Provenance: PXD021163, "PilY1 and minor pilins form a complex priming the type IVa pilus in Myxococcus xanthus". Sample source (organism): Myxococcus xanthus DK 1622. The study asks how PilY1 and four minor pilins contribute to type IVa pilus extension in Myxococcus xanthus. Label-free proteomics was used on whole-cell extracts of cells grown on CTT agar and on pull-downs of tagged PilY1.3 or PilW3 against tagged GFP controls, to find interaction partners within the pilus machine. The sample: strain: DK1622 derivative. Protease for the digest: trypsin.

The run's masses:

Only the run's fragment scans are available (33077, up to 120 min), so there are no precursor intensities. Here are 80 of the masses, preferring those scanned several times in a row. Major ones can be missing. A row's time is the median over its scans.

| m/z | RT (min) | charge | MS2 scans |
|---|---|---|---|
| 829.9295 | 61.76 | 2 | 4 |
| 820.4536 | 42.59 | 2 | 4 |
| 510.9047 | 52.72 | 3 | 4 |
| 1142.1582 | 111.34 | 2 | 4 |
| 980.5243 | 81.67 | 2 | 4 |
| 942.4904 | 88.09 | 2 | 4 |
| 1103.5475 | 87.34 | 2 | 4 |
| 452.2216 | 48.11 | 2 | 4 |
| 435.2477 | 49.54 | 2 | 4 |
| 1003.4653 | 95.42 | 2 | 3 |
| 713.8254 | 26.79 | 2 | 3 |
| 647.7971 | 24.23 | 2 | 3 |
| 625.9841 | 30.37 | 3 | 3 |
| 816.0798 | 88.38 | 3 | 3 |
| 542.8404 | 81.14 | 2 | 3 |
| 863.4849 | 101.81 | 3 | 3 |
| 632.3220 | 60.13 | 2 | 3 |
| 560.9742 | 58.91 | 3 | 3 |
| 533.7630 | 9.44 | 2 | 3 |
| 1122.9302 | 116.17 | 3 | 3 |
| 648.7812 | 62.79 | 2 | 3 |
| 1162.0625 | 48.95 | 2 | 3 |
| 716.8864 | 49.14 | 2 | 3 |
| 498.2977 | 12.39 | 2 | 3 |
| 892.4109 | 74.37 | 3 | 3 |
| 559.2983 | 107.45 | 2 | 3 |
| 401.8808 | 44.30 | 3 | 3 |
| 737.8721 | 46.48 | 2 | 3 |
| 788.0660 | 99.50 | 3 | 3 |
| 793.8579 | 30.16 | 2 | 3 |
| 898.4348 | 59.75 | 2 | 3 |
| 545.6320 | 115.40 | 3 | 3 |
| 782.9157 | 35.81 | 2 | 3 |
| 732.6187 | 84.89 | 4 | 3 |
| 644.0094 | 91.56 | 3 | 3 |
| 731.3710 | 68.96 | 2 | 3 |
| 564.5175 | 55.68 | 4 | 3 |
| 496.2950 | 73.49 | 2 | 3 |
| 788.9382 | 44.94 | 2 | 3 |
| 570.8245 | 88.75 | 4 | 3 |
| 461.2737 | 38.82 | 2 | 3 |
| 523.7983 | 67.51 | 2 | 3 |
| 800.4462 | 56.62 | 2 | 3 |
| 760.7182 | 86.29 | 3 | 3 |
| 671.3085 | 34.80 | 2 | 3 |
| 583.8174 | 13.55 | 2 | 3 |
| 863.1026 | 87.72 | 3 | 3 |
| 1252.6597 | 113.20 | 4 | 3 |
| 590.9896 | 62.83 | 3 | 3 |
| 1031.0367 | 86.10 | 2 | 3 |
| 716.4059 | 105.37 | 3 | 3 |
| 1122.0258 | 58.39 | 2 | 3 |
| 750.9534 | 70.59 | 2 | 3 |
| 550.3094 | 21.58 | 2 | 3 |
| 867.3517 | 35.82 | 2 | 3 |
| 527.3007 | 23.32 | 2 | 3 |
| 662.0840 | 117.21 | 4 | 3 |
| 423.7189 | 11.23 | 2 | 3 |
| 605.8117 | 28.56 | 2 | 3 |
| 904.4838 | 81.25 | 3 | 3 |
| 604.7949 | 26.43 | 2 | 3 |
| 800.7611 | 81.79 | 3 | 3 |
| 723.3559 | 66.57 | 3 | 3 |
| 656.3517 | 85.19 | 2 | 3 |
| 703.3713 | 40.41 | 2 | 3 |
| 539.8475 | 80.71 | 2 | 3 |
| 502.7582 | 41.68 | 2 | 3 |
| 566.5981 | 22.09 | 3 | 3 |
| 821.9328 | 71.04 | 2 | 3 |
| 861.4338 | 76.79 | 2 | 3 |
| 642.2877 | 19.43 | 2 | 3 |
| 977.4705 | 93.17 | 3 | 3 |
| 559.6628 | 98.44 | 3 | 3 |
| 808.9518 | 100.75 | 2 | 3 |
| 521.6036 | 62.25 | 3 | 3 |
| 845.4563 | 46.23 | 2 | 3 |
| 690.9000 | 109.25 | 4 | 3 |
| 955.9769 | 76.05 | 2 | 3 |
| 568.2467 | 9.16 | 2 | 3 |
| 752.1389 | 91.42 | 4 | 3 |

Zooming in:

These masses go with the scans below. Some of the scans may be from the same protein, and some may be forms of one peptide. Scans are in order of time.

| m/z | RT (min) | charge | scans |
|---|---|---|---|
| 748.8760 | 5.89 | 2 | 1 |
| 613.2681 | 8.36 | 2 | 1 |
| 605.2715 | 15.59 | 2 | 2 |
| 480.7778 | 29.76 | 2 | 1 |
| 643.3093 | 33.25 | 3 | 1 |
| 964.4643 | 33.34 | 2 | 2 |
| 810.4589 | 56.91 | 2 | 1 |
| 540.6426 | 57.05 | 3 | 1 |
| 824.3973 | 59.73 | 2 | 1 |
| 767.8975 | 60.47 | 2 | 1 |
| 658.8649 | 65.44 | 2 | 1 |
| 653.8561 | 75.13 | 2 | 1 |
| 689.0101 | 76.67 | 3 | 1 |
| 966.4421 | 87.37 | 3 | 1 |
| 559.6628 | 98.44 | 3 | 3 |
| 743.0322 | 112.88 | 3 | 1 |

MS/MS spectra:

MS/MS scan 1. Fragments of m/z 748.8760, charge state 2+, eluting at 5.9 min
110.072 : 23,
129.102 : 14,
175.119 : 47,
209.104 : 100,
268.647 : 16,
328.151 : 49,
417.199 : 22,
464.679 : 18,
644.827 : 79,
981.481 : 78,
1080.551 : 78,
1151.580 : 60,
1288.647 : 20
Interpreted peaks: 209.104 = b2; 644.827 = y12^2; 1080.551 = y10; 981.481 = y9; 1151.580 = y11; 328.151 = b3-H2O; 175.119 = y1; 110.072 = imm(H); 417.199 = b4; 1288.647 = y12
Ranking:
* AHHAVGNLHQAADR: 0.90

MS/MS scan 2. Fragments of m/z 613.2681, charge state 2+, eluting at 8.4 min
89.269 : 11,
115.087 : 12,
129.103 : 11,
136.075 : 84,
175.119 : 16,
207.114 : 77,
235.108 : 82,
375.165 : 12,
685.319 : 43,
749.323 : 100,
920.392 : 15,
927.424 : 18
Interpreted peaks: 749.323 = y6; 136.075 = imm(Y); 235.108 = b2; 207.114 = a2; 927.424 = y9-CH4SO; 175.119 = y1; 920.392 = y8; 375.165 = y6^2
Ranking:
* YAAGNPNEM(+15.99)SR: 0.90

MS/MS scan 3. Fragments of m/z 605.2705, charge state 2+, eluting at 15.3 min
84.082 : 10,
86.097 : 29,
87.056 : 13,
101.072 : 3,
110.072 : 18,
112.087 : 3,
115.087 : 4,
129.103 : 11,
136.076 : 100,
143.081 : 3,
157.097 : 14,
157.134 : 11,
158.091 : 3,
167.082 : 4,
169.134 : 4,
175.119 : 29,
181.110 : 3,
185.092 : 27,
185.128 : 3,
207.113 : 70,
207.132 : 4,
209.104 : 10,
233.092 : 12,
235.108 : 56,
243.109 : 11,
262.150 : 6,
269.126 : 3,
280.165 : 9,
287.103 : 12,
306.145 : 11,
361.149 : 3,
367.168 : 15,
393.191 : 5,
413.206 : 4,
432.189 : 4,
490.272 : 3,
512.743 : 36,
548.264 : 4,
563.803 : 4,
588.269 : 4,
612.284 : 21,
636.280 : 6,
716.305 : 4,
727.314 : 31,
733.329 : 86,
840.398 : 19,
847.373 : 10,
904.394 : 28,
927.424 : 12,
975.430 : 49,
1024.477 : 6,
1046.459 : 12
Relative to scan 2, the neutral mass is about 16.00 Da lighter. The peaks in common include scan 2's b2 and y1. Shifted by that mass, divided by the ion's charge: scan 2's y6 to 733.329, y6^2 to 367.168, y8 to 904.394.
Interpreted peaks: 136.076 = imm(Y); 733.329 = y6; 207.113 = a2; 235.108 = b2; 975.430 = y9; 175.119 = y1; 904.394 = y8; 367.168 = y6^2; 87.056 = imm(N); 1046.459 = y10; 306.145 = b3; 243.109 = internal AGN; 847.373 = y7; 636.280 = y5; 262.150 = y2; 393.191 = y3; 115.087 = internal AA-CO; 716.305 = y6-NH3; 269.126 = internal GNP; 143.081 = internal AA; 158.091 = y1-NH3; 112.087 = imm(R-NH3)
Ranking:
* YAAGNPNEMSR: 0.99

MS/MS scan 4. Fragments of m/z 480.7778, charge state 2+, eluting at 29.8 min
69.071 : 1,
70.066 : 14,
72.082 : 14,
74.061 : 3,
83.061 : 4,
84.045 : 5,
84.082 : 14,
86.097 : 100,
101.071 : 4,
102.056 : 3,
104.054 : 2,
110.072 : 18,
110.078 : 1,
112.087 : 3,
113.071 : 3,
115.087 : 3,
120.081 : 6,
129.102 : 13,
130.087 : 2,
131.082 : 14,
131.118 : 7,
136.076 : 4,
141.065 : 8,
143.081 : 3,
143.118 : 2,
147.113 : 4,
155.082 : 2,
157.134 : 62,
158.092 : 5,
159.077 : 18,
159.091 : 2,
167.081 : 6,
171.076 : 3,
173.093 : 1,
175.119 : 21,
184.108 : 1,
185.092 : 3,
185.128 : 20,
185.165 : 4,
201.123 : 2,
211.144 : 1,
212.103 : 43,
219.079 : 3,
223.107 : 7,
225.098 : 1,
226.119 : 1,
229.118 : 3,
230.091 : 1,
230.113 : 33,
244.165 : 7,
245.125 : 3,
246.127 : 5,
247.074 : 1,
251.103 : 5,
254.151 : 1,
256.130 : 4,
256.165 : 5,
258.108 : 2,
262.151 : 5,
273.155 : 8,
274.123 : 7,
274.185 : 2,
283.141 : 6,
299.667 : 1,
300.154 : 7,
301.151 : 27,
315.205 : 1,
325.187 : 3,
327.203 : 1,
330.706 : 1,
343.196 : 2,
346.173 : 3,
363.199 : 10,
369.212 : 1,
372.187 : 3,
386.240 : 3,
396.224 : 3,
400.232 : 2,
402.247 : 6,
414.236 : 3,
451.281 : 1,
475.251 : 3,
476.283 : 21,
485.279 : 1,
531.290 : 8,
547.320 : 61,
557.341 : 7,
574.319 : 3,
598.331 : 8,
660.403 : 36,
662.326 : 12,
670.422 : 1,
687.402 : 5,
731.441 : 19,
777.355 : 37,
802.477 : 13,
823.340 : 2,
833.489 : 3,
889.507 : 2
Interpreted peaks: 86.097 = imm(L/I); 547.320 = y5; 212.103 = b3-H2O; 660.403 = y6; 230.113 = b3; 301.151 = b4; 476.283 = y4; 175.119 = y1; 731.441 = y7; 159.077 = b2; 131.082 = a2; 802.477 = y8; 363.199 = y3; 273.155 = a4; 141.065 = b2-H2O; 283.141 = b4-H2O; 262.151 = y2; 158.092 = y1-NH3; 256.165 = internal AAI; 346.173 = y3-NH3; 143.081 = internal AA; 386.240 = a5; 245.125 = y2-NH3; 414.236 = b5; 115.087 = internal AA-CO; 112.087 = imm(R-NH3); 396.224 = b5-H2O; 74.061 = imm(T); 889.507 = y9; 343.196 = internal SAAI; 327.203 = internal AAIA; 330.706 = y6^2
Ranking:
* ASAAIALTSR: 0.99
Probable co-eluting peptide: ALDMEQVR, charge 2, m/z 481.24; its peaks: 185.128 = b2; 274.185 = y2; 300.154 = b3; 402.247 = y3; 531.290 = y4; 662.326 = y5; 777.355 = y6

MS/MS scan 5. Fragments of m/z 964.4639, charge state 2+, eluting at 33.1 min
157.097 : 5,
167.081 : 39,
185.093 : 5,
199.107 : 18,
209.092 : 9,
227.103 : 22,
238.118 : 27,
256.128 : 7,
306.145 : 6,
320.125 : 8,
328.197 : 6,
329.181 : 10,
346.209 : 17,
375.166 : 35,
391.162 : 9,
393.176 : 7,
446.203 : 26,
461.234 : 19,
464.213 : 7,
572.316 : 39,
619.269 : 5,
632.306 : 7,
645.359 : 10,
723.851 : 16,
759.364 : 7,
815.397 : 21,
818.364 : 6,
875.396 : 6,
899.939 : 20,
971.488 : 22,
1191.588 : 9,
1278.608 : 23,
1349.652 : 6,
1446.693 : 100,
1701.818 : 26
Interpreted peaks: 1446.693 = y15; 572.316 = y6; 167.081 = internal PS-H2O; 238.118 = internal PSA-H2O; 1701.818 = y18; 1278.608 = y13; 227.103 = b2; 971.488 = y10; 815.397 = y8; 899.939 = y19^2; 199.107 = a2; 723.851 = y15^2; 1191.588 = y12; 209.092 = b2-H2O; 759.364 = y16^2; 632.306 = b7-H2O; 393.176 = b4-H2O; 464.213 = b5-H2O; 256.128 = internal PSA; 1349.652 = y14; 306.145 = b3-H2O; 185.093 = internal PS; 157.097 = internal GV
Ranking:
* EPPSAPASGYGVNEPAGTAR: 0.99

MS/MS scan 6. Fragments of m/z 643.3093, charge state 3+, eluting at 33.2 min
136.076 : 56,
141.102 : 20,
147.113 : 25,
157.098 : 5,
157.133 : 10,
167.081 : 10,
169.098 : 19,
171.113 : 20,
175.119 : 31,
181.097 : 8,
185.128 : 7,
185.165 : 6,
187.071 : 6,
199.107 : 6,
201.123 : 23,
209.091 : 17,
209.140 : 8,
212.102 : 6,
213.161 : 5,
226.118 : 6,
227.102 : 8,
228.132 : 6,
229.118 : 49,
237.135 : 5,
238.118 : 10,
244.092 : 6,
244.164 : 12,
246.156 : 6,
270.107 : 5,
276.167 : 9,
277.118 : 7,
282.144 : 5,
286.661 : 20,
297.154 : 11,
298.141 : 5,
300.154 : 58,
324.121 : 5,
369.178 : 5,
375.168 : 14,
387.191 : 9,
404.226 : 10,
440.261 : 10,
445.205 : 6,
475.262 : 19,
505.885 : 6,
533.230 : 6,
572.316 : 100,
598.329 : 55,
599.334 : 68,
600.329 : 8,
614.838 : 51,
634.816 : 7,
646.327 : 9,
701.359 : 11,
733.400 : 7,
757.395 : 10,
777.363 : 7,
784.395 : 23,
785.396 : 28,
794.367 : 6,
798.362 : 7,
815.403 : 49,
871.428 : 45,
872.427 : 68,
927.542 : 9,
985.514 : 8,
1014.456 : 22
Same neutral mass as scan 5, in a different charge state and at about the same time. The peaks in common include scan 5's b2, y6 and y8.
Interpreted peaks: 572.316 = y6; 136.076 = imm(Y); 815.403 = y8; 175.119 = y1; 1014.456 = b11; 286.661 = y6^2; 475.262 = y5; 209.091 = b2-H2O; 701.359 = y7; 404.226 = y4; 227.102 = b2; 794.367 = b9; 226.118 = internal PAG; 246.156 = y2; 199.107 = a2; 298.141 = internal EPA; 282.144 = internal PPS
Ranking:
* EPPSAPASGYGVNEPAGTAR: 0.99
Probable co-eluting peptide: LDALSGEPPAASR, charge 2, m/z 642.33; its peaks: 229.118 = b2; 300.154 = b3; 598.329 = y6; 784.395 = y8; 871.428 = y9

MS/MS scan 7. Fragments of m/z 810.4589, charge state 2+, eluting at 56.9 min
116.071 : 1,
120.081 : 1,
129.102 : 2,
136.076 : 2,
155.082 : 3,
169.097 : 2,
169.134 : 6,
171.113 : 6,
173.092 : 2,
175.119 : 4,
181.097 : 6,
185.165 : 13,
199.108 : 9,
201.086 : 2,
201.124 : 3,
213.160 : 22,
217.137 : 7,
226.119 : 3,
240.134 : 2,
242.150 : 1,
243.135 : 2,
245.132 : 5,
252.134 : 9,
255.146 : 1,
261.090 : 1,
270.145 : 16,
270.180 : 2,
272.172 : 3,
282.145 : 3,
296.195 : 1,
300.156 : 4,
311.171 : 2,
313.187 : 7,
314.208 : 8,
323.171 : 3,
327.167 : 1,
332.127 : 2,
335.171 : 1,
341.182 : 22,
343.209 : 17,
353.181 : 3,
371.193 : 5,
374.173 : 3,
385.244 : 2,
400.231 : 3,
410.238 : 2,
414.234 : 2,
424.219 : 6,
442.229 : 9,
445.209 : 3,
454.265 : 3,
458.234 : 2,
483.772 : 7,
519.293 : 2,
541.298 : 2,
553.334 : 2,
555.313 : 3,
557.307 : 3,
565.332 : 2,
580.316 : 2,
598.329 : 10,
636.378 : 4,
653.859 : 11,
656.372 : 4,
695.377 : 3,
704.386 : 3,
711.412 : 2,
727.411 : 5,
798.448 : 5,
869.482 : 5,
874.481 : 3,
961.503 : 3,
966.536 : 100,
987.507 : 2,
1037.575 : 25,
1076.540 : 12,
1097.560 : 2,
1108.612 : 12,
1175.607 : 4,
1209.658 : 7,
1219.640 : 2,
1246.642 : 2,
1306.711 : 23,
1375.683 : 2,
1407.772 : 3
Interpreted peaks: 966.536 = y10; 1037.575 = y11; 1306.711 = y14; 213.160 = b2; 341.182 = internal PTAA; 343.209 = y3; 270.145 = internal PTA; 185.165 = a2; 1108.612 = y12; 653.859 = y14^2; 252.134 = internal PTA-H2O; 199.108 = internal TP; 314.208 = b3; 483.772 = y10^2; 313.187 = internal AAAV; 1209.658 = y13; 171.113 = internal AV; 181.097 = internal TP-H2O; 727.411 = y7; 371.193 = internal TPTA; 798.448 = y8; 869.482 = y9; 175.119 = y1; 656.372 = y6; 300.156 = internal TPT; 636.378 = b7-H2O; 695.377 = y15-H2O^2; 704.386 = y15^2; 1407.772 = y15; 201.124 = internal VT; 557.307 = y5; 272.172 = y2; 155.082 = internal TA-H2O; 282.145 = internal TPT-H2O; 311.171 = internal AAPA; 173.092 = internal TA; 169.097 = internal AP; 458.234 = y4; 565.332 = b6-H2O; 270.180 = internal AVV; 410.238 = internal PAAAV; 240.134 = internal AAP; 519.293 = y11^2; 242.150 = internal AAV; 255.146 = y2-NH3; 296.195 = b3-H2O
Ranking:
* LVTPTAAPAAAVVDAPR: 0.99
Probable co-eluting peptide: LMEAVDSYIPTPQR, charge 2, m/z 810.41; its peaks: 245.132 = b2; 374.173 = b3; 400.231 = y3; 445.209 = b4; 598.329 = y5; 711.412 = y6; 874.481 = y7; 1076.540 = y9; 1175.607 = y10; 1246.642 = y11; 1375.683 = y12

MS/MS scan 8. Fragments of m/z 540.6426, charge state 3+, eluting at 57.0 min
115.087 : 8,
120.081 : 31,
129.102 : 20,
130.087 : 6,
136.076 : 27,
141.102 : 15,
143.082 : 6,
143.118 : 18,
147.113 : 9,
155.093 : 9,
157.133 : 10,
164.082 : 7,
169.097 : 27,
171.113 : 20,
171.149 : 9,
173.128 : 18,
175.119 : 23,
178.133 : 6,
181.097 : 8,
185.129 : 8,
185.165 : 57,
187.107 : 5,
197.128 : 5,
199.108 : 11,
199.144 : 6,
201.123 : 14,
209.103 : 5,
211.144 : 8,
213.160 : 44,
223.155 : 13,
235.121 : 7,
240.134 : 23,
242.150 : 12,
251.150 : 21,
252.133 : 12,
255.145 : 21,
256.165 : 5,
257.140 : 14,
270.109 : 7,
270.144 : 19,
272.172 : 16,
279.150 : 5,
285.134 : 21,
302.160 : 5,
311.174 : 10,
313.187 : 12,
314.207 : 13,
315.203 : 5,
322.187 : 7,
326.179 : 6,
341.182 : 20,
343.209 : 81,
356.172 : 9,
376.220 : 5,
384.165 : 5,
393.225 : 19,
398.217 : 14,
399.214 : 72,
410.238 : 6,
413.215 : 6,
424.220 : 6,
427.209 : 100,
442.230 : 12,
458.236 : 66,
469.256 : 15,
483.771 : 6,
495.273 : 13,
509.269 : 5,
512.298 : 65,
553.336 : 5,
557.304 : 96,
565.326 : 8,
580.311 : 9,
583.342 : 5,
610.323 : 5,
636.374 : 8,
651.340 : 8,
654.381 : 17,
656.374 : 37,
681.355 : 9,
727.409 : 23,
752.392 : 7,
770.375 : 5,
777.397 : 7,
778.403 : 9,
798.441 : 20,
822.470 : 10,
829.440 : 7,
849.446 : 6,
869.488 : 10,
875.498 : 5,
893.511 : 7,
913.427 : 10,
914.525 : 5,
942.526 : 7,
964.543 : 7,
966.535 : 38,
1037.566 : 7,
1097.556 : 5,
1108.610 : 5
Same neutral mass as scan 7, in a different charge state and at about the same time. Recurring here: that scan's y6, y7, y8, y9, y10, y10^2, y11 and y12.
Interpreted peaks: 557.304 = y5; 343.209 = y3; 458.236 = y4; 185.165 = a2; 213.160 = b2; 966.535 = y10; 656.374 = y6; 169.097 = internal AP; 240.134 = internal AAP; 175.119 = y1; 727.409 = y7; 255.145 = y2-NH3; 341.182 = internal PTAA; 171.113 = internal AV; 798.441 = y8; 270.144 = internal PTA; 173.128 = internal VT-CO; 143.118 = internal AV-CO; 654.381 = b7; 272.172 = y2; 141.102 = internal AP-CO; 201.123 = internal VT; 314.207 = b3; 242.150 = internal AAV; 252.133 = internal PTA-H2O; 313.187 = internal AAAV; 199.108 = internal TP; 311.174 = internal AAPA; 869.488 = y9; 822.470 = b9; 171.149 = internal VV-CO; 636.374 = b7-H2O; 115.087 = internal AA-CO; 181.097 = internal TP-H2O; 893.511 = b10; 964.543 = b11; 1037.566 = y11; 483.771 = y10^2; 199.144 = internal VV; 410.238 = internal PAAAV; 143.082 = internal AA; 326.179 = y3-NH3; 875.498 = b10-H2O; 1108.610 = y12; 583.342 = b6; 509.269 = internal PTAAPA
Ranking:
* LVTPTAAPAAAVVDAPR: 0.99

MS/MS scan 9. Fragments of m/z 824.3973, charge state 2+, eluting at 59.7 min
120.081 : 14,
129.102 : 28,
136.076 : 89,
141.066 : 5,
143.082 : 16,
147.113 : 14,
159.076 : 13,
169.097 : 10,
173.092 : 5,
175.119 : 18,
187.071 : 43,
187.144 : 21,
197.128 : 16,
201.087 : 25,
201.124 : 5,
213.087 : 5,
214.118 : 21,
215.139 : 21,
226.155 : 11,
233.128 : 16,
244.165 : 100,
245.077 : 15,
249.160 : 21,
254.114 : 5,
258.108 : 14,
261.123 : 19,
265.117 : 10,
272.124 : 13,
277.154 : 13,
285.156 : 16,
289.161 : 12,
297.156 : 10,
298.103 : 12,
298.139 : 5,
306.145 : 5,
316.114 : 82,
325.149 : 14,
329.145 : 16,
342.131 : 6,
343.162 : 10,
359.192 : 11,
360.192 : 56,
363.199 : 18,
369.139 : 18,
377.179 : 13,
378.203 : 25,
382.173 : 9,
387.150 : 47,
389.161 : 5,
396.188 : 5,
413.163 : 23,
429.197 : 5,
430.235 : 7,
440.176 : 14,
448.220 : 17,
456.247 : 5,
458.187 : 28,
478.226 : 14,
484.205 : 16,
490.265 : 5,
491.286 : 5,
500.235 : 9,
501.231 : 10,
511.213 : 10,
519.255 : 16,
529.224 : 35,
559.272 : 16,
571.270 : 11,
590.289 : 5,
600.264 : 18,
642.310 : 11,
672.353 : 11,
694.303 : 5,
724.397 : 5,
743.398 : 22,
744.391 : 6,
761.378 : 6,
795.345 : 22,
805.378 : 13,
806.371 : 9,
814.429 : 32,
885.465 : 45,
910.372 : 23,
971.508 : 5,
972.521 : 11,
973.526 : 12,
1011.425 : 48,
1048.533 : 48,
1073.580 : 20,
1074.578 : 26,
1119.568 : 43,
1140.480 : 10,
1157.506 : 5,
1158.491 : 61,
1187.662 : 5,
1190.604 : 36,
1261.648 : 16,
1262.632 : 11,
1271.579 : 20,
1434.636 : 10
Interpreted peaks: 244.165 = y2; 136.076 = imm(Y); 316.114 = b3; 1048.533 = y10; 387.150 = b4; 885.465 = y9; 187.071 = b2; 1119.568 = y11; 1190.604 = y12; 529.224 = b6; 814.429 = y8; 129.102 = y1-H2O; 458.187 = b5; 201.087 = internal EA; 743.398 = y7; 214.118 = internal AAA; 1271.579 = b14-H2O; 600.264 = b7; 369.139 = b4-H2O; 1261.648 = y13; 285.156 = internal AAAA; 143.082 = internal AA; 559.272 = y5; 245.077 = internal DE; 147.113 = y1; 440.176 = b5-H2O; 159.076 = a2; 377.179 = internal AAAY; 272.124 = internal EAA; 298.103 = b3-H2O; 359.192 = y3; 672.353 = y6; 226.155 = y2-H2O; 501.231 = a6; 511.213 = b6-H2O; 343.162 = internal EAAA; 429.197 = internal LEAD; 213.087 = internal DP; 306.145 = internal AAY; 173.092 = internal EA-CO; 254.114 = internal EAA-H2O
Ranking:
* ADEAAAAYAAALEADPK: 0.99

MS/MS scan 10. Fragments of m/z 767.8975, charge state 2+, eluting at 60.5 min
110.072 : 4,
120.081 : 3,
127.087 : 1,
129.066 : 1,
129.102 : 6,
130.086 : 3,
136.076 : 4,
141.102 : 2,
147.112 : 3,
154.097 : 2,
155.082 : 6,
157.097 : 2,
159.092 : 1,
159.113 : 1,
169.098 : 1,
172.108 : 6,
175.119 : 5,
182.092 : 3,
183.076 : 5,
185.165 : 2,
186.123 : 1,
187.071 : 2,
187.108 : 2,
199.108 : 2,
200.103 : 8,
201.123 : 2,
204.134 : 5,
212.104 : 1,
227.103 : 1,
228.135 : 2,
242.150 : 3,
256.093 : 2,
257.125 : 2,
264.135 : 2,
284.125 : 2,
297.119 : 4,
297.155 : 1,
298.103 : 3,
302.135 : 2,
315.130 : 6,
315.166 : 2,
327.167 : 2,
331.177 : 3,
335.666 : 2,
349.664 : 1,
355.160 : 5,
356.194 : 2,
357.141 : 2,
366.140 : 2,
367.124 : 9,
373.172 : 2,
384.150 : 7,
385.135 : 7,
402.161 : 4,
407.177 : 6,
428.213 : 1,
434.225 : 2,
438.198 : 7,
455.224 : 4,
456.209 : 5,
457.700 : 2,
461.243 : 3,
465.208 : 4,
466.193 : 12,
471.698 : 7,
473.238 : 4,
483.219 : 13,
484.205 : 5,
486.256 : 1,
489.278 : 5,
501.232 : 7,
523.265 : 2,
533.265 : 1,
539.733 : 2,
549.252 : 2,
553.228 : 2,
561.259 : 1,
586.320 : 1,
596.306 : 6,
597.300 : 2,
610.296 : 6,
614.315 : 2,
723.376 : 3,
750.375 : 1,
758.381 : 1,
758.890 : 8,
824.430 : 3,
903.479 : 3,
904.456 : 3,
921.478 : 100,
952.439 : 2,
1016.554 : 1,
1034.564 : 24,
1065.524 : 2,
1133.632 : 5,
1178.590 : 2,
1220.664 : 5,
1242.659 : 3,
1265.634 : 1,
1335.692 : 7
Interpreted peaks: 921.478 = y9; 1034.564 = y10; 483.219 = b5-H2O; 758.890 = precursor-H2O^2; 200.103 = b2; 501.232 = b5; 384.150 = b4-H2O; 385.135 = b4-NH3; 1335.692 = y13; 172.108 = a2; 315.130 = b3; 610.296 = y6; 596.306 = b6-H2O; 1220.664 = y12; 484.205 = b5-NH3; 183.076 = b2-NH3; 175.119 = y1; 1133.632 = y11; 473.238 = a5; 402.161 = b4; 136.076 = imm(Y); 297.119 = b3-H2O; 298.103 = b3-NH3; 824.430 = y8; 904.456 = y9-NH3; 461.243 = y9^2; 182.092 = b2-H2O; 723.376 = y7; 373.172 = internal ADSV; 284.125 = internal DSV-H2O; 302.135 = internal DSV; 523.265 = y5; 187.108 = internal SV; 187.071 = internal AD; 614.315 = b6; 199.108 = internal PT; 201.123 = internal LS; 1016.554 = y10-H2O; 129.066 = internal GA; 169.098 = internal SV-H2O; 586.320 = a6; 159.113 = internal SV-CO
Ranking:
* QADSVIPTLSGAYGR: 0.99

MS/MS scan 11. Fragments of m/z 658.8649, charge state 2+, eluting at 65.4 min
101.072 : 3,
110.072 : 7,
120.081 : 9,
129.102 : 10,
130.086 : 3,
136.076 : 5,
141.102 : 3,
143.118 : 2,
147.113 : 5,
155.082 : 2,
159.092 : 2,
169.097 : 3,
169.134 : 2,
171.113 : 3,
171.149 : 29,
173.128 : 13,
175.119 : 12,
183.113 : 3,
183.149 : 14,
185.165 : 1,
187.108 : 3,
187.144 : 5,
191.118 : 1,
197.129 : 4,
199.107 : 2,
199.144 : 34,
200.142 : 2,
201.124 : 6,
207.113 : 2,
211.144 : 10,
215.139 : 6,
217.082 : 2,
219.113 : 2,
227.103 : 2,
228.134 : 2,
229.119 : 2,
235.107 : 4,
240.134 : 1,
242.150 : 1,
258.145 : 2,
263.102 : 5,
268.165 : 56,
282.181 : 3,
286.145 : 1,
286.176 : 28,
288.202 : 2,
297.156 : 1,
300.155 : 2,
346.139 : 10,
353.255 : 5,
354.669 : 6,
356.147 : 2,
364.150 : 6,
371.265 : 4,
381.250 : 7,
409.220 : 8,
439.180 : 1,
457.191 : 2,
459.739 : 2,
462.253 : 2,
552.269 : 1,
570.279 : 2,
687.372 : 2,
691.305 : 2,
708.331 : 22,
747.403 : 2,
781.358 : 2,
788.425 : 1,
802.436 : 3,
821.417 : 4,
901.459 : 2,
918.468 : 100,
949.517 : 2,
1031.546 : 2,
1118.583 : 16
Interpreted peaks: 918.468 = y8; 268.165 = b3-H2O; 199.144 = b2; 171.149 = a2; 286.176 = b3; 708.331 = y6; 1118.583 = y10; 183.149 = internal IP-CO; 173.128 = internal SI-CO; 175.119 = y1; 211.144 = internal IP; 409.220 = y3; 381.250 = b4-H2O; 354.669 = y6^2; 201.124 = internal SI; 136.076 = imm(Y); 235.107 = internal AY; 821.417 = y7; 187.108 = internal VS; 169.097 = internal VS-H2O; 183.113 = internal SI-H2O; 691.305 = y6-NH3; 459.739 = y8^2; 207.113 = internal AY-CO; 1031.546 = y9
Ranking:
* VVSIPLPSDAYR: 0.99

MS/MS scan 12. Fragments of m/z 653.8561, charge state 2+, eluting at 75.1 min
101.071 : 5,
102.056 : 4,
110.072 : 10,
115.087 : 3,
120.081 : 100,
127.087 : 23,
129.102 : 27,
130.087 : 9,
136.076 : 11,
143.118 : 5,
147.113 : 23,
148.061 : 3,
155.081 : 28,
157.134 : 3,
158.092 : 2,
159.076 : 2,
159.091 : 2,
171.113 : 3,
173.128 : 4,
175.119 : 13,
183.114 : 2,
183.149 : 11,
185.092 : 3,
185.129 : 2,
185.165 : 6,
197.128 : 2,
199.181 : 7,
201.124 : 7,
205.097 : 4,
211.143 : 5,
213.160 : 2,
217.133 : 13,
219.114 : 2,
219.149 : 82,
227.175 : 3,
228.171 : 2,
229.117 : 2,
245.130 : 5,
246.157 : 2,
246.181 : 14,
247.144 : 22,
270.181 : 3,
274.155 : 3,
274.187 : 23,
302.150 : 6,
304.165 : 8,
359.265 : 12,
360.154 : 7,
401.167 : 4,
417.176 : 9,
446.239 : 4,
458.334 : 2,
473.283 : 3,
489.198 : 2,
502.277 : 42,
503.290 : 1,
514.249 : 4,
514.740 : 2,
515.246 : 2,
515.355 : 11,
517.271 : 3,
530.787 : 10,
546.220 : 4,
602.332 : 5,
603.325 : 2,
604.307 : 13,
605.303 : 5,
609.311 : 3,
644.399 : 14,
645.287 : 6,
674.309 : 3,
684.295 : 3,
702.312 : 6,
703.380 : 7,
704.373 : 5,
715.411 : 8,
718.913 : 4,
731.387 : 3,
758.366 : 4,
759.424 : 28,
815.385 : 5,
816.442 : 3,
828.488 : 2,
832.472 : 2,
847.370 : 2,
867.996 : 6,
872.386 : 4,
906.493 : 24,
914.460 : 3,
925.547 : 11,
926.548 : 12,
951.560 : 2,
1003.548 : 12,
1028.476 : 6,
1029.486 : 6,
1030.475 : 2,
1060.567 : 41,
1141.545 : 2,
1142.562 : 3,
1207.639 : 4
Interpreted peaks: 120.081 = imm(F); 219.149 = a2; 502.277 = y9^2; 1060.567 = y10; 759.424 = y7; 155.081 = internal GP; 129.102 = y1-H2O; 906.493 = y8; 147.113 = y1; 127.087 = internal GP-CO; 247.144 = b2; 644.399 = y6; 246.181 = y2; 217.133 = internal PF-CO; 1003.548 = y9; 359.265 = y3; 515.355 = y5; 530.787 = y10^2; 417.176 = internal GPFD; 130.087 = y1-NH3; 304.165 = b3; 360.154 = internal PFD; 302.150 = internal FGP; 185.165 = internal VI-CO; 645.287 = internal PFDEGV; 245.130 = internal PF; 205.097 = internal FG; 1207.639 = y11; 546.220 = internal PFDEG; 401.167 = internal DEGV; 102.056 = imm(E); 270.181 = internal GVI; 213.160 = internal VI; 228.171 = y2-H2O; 489.198 = internal PFDE; 458.334 = y4
Ranking:
* VFGPFDEGVIVK: 0.99

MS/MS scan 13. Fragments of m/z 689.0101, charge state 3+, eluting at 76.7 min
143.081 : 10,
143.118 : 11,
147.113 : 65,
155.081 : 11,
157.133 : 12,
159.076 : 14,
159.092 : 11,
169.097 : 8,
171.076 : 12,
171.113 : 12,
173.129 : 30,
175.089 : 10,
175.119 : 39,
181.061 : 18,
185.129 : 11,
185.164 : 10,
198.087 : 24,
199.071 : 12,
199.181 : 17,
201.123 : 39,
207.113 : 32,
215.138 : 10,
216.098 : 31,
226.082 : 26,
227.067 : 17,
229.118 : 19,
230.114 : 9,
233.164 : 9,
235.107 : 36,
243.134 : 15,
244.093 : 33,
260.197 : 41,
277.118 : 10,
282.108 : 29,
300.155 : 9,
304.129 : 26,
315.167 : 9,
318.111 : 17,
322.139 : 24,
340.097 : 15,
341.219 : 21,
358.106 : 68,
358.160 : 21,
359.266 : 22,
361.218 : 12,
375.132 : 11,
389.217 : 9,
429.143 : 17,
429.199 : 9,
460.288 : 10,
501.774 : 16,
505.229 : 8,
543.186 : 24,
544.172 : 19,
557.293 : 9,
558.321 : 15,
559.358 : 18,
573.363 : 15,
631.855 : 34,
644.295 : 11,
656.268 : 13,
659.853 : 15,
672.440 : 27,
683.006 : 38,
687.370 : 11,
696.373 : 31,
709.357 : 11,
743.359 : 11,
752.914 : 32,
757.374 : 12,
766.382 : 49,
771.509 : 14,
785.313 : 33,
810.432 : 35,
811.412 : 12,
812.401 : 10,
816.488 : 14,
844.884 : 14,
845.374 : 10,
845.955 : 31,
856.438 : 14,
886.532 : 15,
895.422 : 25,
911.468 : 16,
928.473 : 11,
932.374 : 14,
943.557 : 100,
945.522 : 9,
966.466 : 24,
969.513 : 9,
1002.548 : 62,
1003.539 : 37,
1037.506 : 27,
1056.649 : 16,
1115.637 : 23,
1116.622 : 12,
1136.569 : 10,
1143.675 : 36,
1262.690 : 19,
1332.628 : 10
Interpreted peaks: 358.106 = b3-NH3; 147.113 = y1; 1002.548 = y9; 260.197 = y2; 201.123 = internal DI-CO; 683.006 = precursor-H2O^3; 810.432 = y14^2; 631.855 = y11^2; 244.093 = b2; 785.313 = b7-H2O; 752.914 = y13^2; 696.373 = y12^2; 216.098 = a2; 845.955 = y15^2; 226.082 = b2-H2O; 543.186 = b5-H2O; 1115.637 = y10; 359.266 = y3; 358.160 = internal DIE; 229.118 = internal DI; 1262.690 = y11; 544.172 = b5-NH3; 318.111 = internal DMA; 429.143 = b4-NH3; 227.067 = b2-NH3; 501.774 = y9^2; 911.468 = y16^2; 558.321 = y10^2; 243.134 = internal IE; 573.363 = y5; 844.884 = b15-H2O^2; 932.374 = b8-H2O; 816.488 = y7; 656.268 = b6-H2O; 171.113 = internal LG; 143.118 = internal LG-CO; 687.370 = y12-H2O^2; 375.132 = b3; 277.118 = internal EF; 215.138 = internal IE-CO; 845.374 = b15-NH3^2; 429.199 = internal ADIE; 300.155 = internal ADI; 945.522 = y8; 315.167 = internal GEK; 505.229 = internal DIEF
Ranking:
* QDMADIEFLGEKDVDVIK: 0.99
Probable co-eluting peptide: YASIGDVIVVSVR, charge 2, m/z 689.39; its peaks: 175.119 = y1; 235.107 = b2; 322.139 = b3; 361.218 = y3; 460.288 = y4; 559.358 = y5; 672.440 = y6; 771.509 = y7; 886.532 = y8; 943.557 = y9; 1143.675 = y11

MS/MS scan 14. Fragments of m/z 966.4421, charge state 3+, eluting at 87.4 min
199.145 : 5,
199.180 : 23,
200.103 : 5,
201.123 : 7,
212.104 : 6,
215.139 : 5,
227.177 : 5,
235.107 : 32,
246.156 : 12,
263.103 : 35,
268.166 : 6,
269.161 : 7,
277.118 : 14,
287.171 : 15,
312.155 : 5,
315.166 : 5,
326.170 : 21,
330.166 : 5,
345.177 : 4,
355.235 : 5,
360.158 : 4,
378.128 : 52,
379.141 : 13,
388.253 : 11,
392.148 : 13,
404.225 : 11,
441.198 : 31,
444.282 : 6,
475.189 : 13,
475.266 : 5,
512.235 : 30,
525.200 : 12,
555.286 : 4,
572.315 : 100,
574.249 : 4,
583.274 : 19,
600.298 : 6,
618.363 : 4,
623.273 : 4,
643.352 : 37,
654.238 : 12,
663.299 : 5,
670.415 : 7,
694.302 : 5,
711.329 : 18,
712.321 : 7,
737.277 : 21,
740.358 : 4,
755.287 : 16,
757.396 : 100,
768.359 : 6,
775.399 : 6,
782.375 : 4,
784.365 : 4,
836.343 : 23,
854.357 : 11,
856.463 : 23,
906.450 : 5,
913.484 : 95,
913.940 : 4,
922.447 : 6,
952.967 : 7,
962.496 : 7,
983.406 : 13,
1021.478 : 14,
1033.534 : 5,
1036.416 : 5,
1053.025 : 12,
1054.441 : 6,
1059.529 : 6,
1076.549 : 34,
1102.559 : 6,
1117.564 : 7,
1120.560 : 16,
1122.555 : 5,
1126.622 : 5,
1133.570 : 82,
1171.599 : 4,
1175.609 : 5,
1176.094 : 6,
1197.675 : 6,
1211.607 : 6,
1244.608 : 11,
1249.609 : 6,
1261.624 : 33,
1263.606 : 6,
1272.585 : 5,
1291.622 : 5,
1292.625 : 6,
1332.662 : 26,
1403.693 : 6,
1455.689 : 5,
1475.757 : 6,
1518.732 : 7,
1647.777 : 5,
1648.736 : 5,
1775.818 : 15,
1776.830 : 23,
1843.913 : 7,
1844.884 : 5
Interpreted peaks: 757.396 = y8; 572.315 = y6; 913.484 = y10; 1133.570 = y12; 378.128 = b3; 643.352 = y7; 263.103 = b2; 1076.549 = y11; 1261.624 = y13; 235.107 = a2; 441.198 = internal PVED; 512.235 = internal PVEDA; 1332.662 = y14; 836.343 = b7-H2O; 856.463 = y9; 326.170 = internal PVE; 737.277 = b6-H2O; 583.274 = internal PVEDAA; 755.287 = b6; 277.118 = internal FE; 392.148 = internal DFE; 983.406 = b8; 654.238 = b5; 525.200 = b4; 246.156 = y2; 404.225 = y4; 854.357 = b7; 1244.608 = y13-NH3; 201.123 = internal TV; 1518.732 = y16; 1843.913 = y19; 922.447 = y19^2; 1403.693 = y15; 1054.441 = b9; 268.166 = internal APV; 1059.529 = y11-NH3; 1036.416 = b9-H2O; 330.166 = internal ETV; 200.103 = internal AQ; 1647.777 = y17; 475.266 = y5; 312.155 = internal ETV-H2O; 1122.555 = y23^2; 555.286 = y6-NH3; 913.940 = y19-NH3^2; 740.358 = y8-NH3
Ranking:
* DFDFETVEAPVEDAAQGYGVNAPAGTAR: 0.99

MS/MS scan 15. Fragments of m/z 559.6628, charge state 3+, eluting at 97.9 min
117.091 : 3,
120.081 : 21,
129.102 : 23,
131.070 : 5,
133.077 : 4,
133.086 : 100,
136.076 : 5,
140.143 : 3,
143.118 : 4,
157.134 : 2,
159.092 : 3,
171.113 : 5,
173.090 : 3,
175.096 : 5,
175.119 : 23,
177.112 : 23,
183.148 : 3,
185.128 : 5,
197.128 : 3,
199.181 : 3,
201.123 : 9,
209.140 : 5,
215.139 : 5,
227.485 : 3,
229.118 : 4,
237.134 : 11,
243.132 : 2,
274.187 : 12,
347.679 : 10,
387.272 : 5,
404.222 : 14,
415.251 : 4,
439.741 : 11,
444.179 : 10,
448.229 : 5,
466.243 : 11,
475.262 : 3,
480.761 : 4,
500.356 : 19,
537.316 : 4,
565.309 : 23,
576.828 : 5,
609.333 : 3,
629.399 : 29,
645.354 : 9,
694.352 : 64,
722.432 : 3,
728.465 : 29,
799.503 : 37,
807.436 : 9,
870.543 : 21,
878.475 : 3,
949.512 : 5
Interpreted peaks: 694.352 = b7; 799.503 = y7; 629.399 = y5; 728.465 = y6; 175.119 = y1; 565.309 = b6; 870.543 = y8; 500.356 = y4; 404.222 = b8^2; 274.187 = y2; 466.243 = b5; 237.134 = b2; 439.741 = b9^2; 347.679 = b7^2; 201.123 = internal VE-CO; 807.436 = b8; 448.229 = b5-H2O; 215.139 = internal EL-CO; 387.272 = y3; 949.512 = b10; 185.128 = internal LA; 171.113 = internal VA; 209.140 = a2; 143.118 = internal VA-CO; 537.316 = a6; 229.118 = internal VE; 475.262 = b10^2; 878.475 = b9; 243.132 = internal EL; 157.134 = internal LA-CO
Ranking:
* HVASAVELAAVELLVR: 0.99

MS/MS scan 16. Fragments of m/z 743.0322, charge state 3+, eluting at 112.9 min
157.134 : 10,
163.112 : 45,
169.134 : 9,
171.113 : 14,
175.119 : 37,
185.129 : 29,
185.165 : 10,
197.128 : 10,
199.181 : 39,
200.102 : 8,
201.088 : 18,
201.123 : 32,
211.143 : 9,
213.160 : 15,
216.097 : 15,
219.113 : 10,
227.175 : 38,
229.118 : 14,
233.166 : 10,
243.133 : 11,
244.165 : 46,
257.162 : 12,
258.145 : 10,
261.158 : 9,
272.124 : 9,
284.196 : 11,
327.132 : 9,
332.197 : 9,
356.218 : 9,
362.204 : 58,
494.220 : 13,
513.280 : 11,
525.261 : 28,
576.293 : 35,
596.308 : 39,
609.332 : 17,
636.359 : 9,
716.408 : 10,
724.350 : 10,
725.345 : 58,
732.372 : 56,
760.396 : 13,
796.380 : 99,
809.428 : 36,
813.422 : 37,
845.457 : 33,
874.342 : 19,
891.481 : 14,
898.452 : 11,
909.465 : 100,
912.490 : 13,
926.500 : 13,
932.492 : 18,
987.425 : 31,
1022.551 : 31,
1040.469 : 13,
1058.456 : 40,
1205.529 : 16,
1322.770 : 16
Interpreted peaks: 909.465 = y8; 796.380 = y7; 362.204 = y3; 725.345 = y6; 1058.456 = b10; 596.308 = y5; 1022.551 = y9; 987.425 = b9; 525.261 = y4; 874.342 = b8; 1205.529 = b11; 257.162 = y2-H2O; 258.145 = y2-NH3; 272.124 = internal GDV; 332.197 = internal LAF
Ranking:
* EDTQGDVELAFLLAEAYSQK: 0.99

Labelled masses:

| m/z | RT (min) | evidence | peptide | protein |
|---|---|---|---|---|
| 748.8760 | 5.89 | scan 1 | AHHAVGNLHQAADR | MJ0042 family finger-like domain/tetratricopeptide repeat protein (Q1DAZ3) |
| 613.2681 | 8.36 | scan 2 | YAAGNPNEM(+15.99)SR | MJ0042 family finger-like domain/tetratricopeptide repeat protein (Q1DAZ3) |
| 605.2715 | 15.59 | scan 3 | YAAGNPNEMSR | MJ0042 family finger-like domain/tetratricopeptide repeat protein (Q1DAZ3) |
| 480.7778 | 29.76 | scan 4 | ASAAIALTSR | MJ0042 family finger-like domain/tetratricopeptide repeat protein (Q1DAZ3) |
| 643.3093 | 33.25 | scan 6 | EPPSAPASGYGVNEPAGTAR | MJ0042 family finger-like domain/tetratricopeptide repeat protein (Q1DAZ3) |
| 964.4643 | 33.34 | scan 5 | EPPSAPASGYGVNEPAGTAR | MJ0042 family finger-like domain/tetratricopeptide repeat protein (Q1DAZ3) |
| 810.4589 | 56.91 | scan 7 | LVTPTAAPAAAVVDAPR | MJ0042 family finger-like domain/tetratricopeptide repeat protein (Q1DAZ3) |
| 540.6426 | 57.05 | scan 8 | LVTPTAAPAAAVVDAPR | MJ0042 family finger-like domain/tetratricopeptide repeat protein (Q1DAZ3) |
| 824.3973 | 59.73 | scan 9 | ADEAAAAYAAALEADPK | MJ0042 family finger-like domain/tetratricopeptide repeat protein (Q1DAZ3) |
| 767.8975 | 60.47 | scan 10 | QADSVIPTLSGAYGR | MJ0042 family finger-like domain/tetratricopeptide repeat protein (Q1DAZ3) |
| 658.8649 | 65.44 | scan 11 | VVSIPLPSDAYR | MJ0042 family finger-like domain/tetratricopeptide repeat protein (Q1DAZ3) |
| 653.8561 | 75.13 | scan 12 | VFGPFDEGVIVK | MJ0042 family finger-like domain/tetratricopeptide repeat protein (Q1DAZ3) |
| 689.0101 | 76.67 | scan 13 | QDMADIEFLGEKDVDVIK | MJ0042 family finger-like domain/tetratricopeptide repeat protein (Q1DAZ3) |
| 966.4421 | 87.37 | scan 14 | DFDFETVEAPVEDAAQGYGVNAPAGTAR | MJ0042 family finger-like domain/tetratricopeptide repeat protein (Q1DAZ3) |
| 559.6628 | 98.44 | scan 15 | HVASAVELAAVELLVR | MJ0042 family finger-like domain/tetratricopeptide repeat protein (Q1DAZ3) |
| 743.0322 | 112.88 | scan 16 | EDTQGDVELAFLLAEAYSQK | MJ0042 family finger-like domain/tetratricopeptide repeat protein (Q1DAZ3) |

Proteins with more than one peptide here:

- Scans 1, 2, 3, 4, 5, 6, 7, 8, 9, 10, 11, 12, 13, 14, 15 and 16: 13 peptides of MJ0042 family finger-like domain/tetratricopeptide repeat protein (MXAN_1942, Q1DAZ3). These scans cover residues 361-420, 724-735, 778-794, 931-941, 944-1006 and 1029-1075 of its 1628 residues.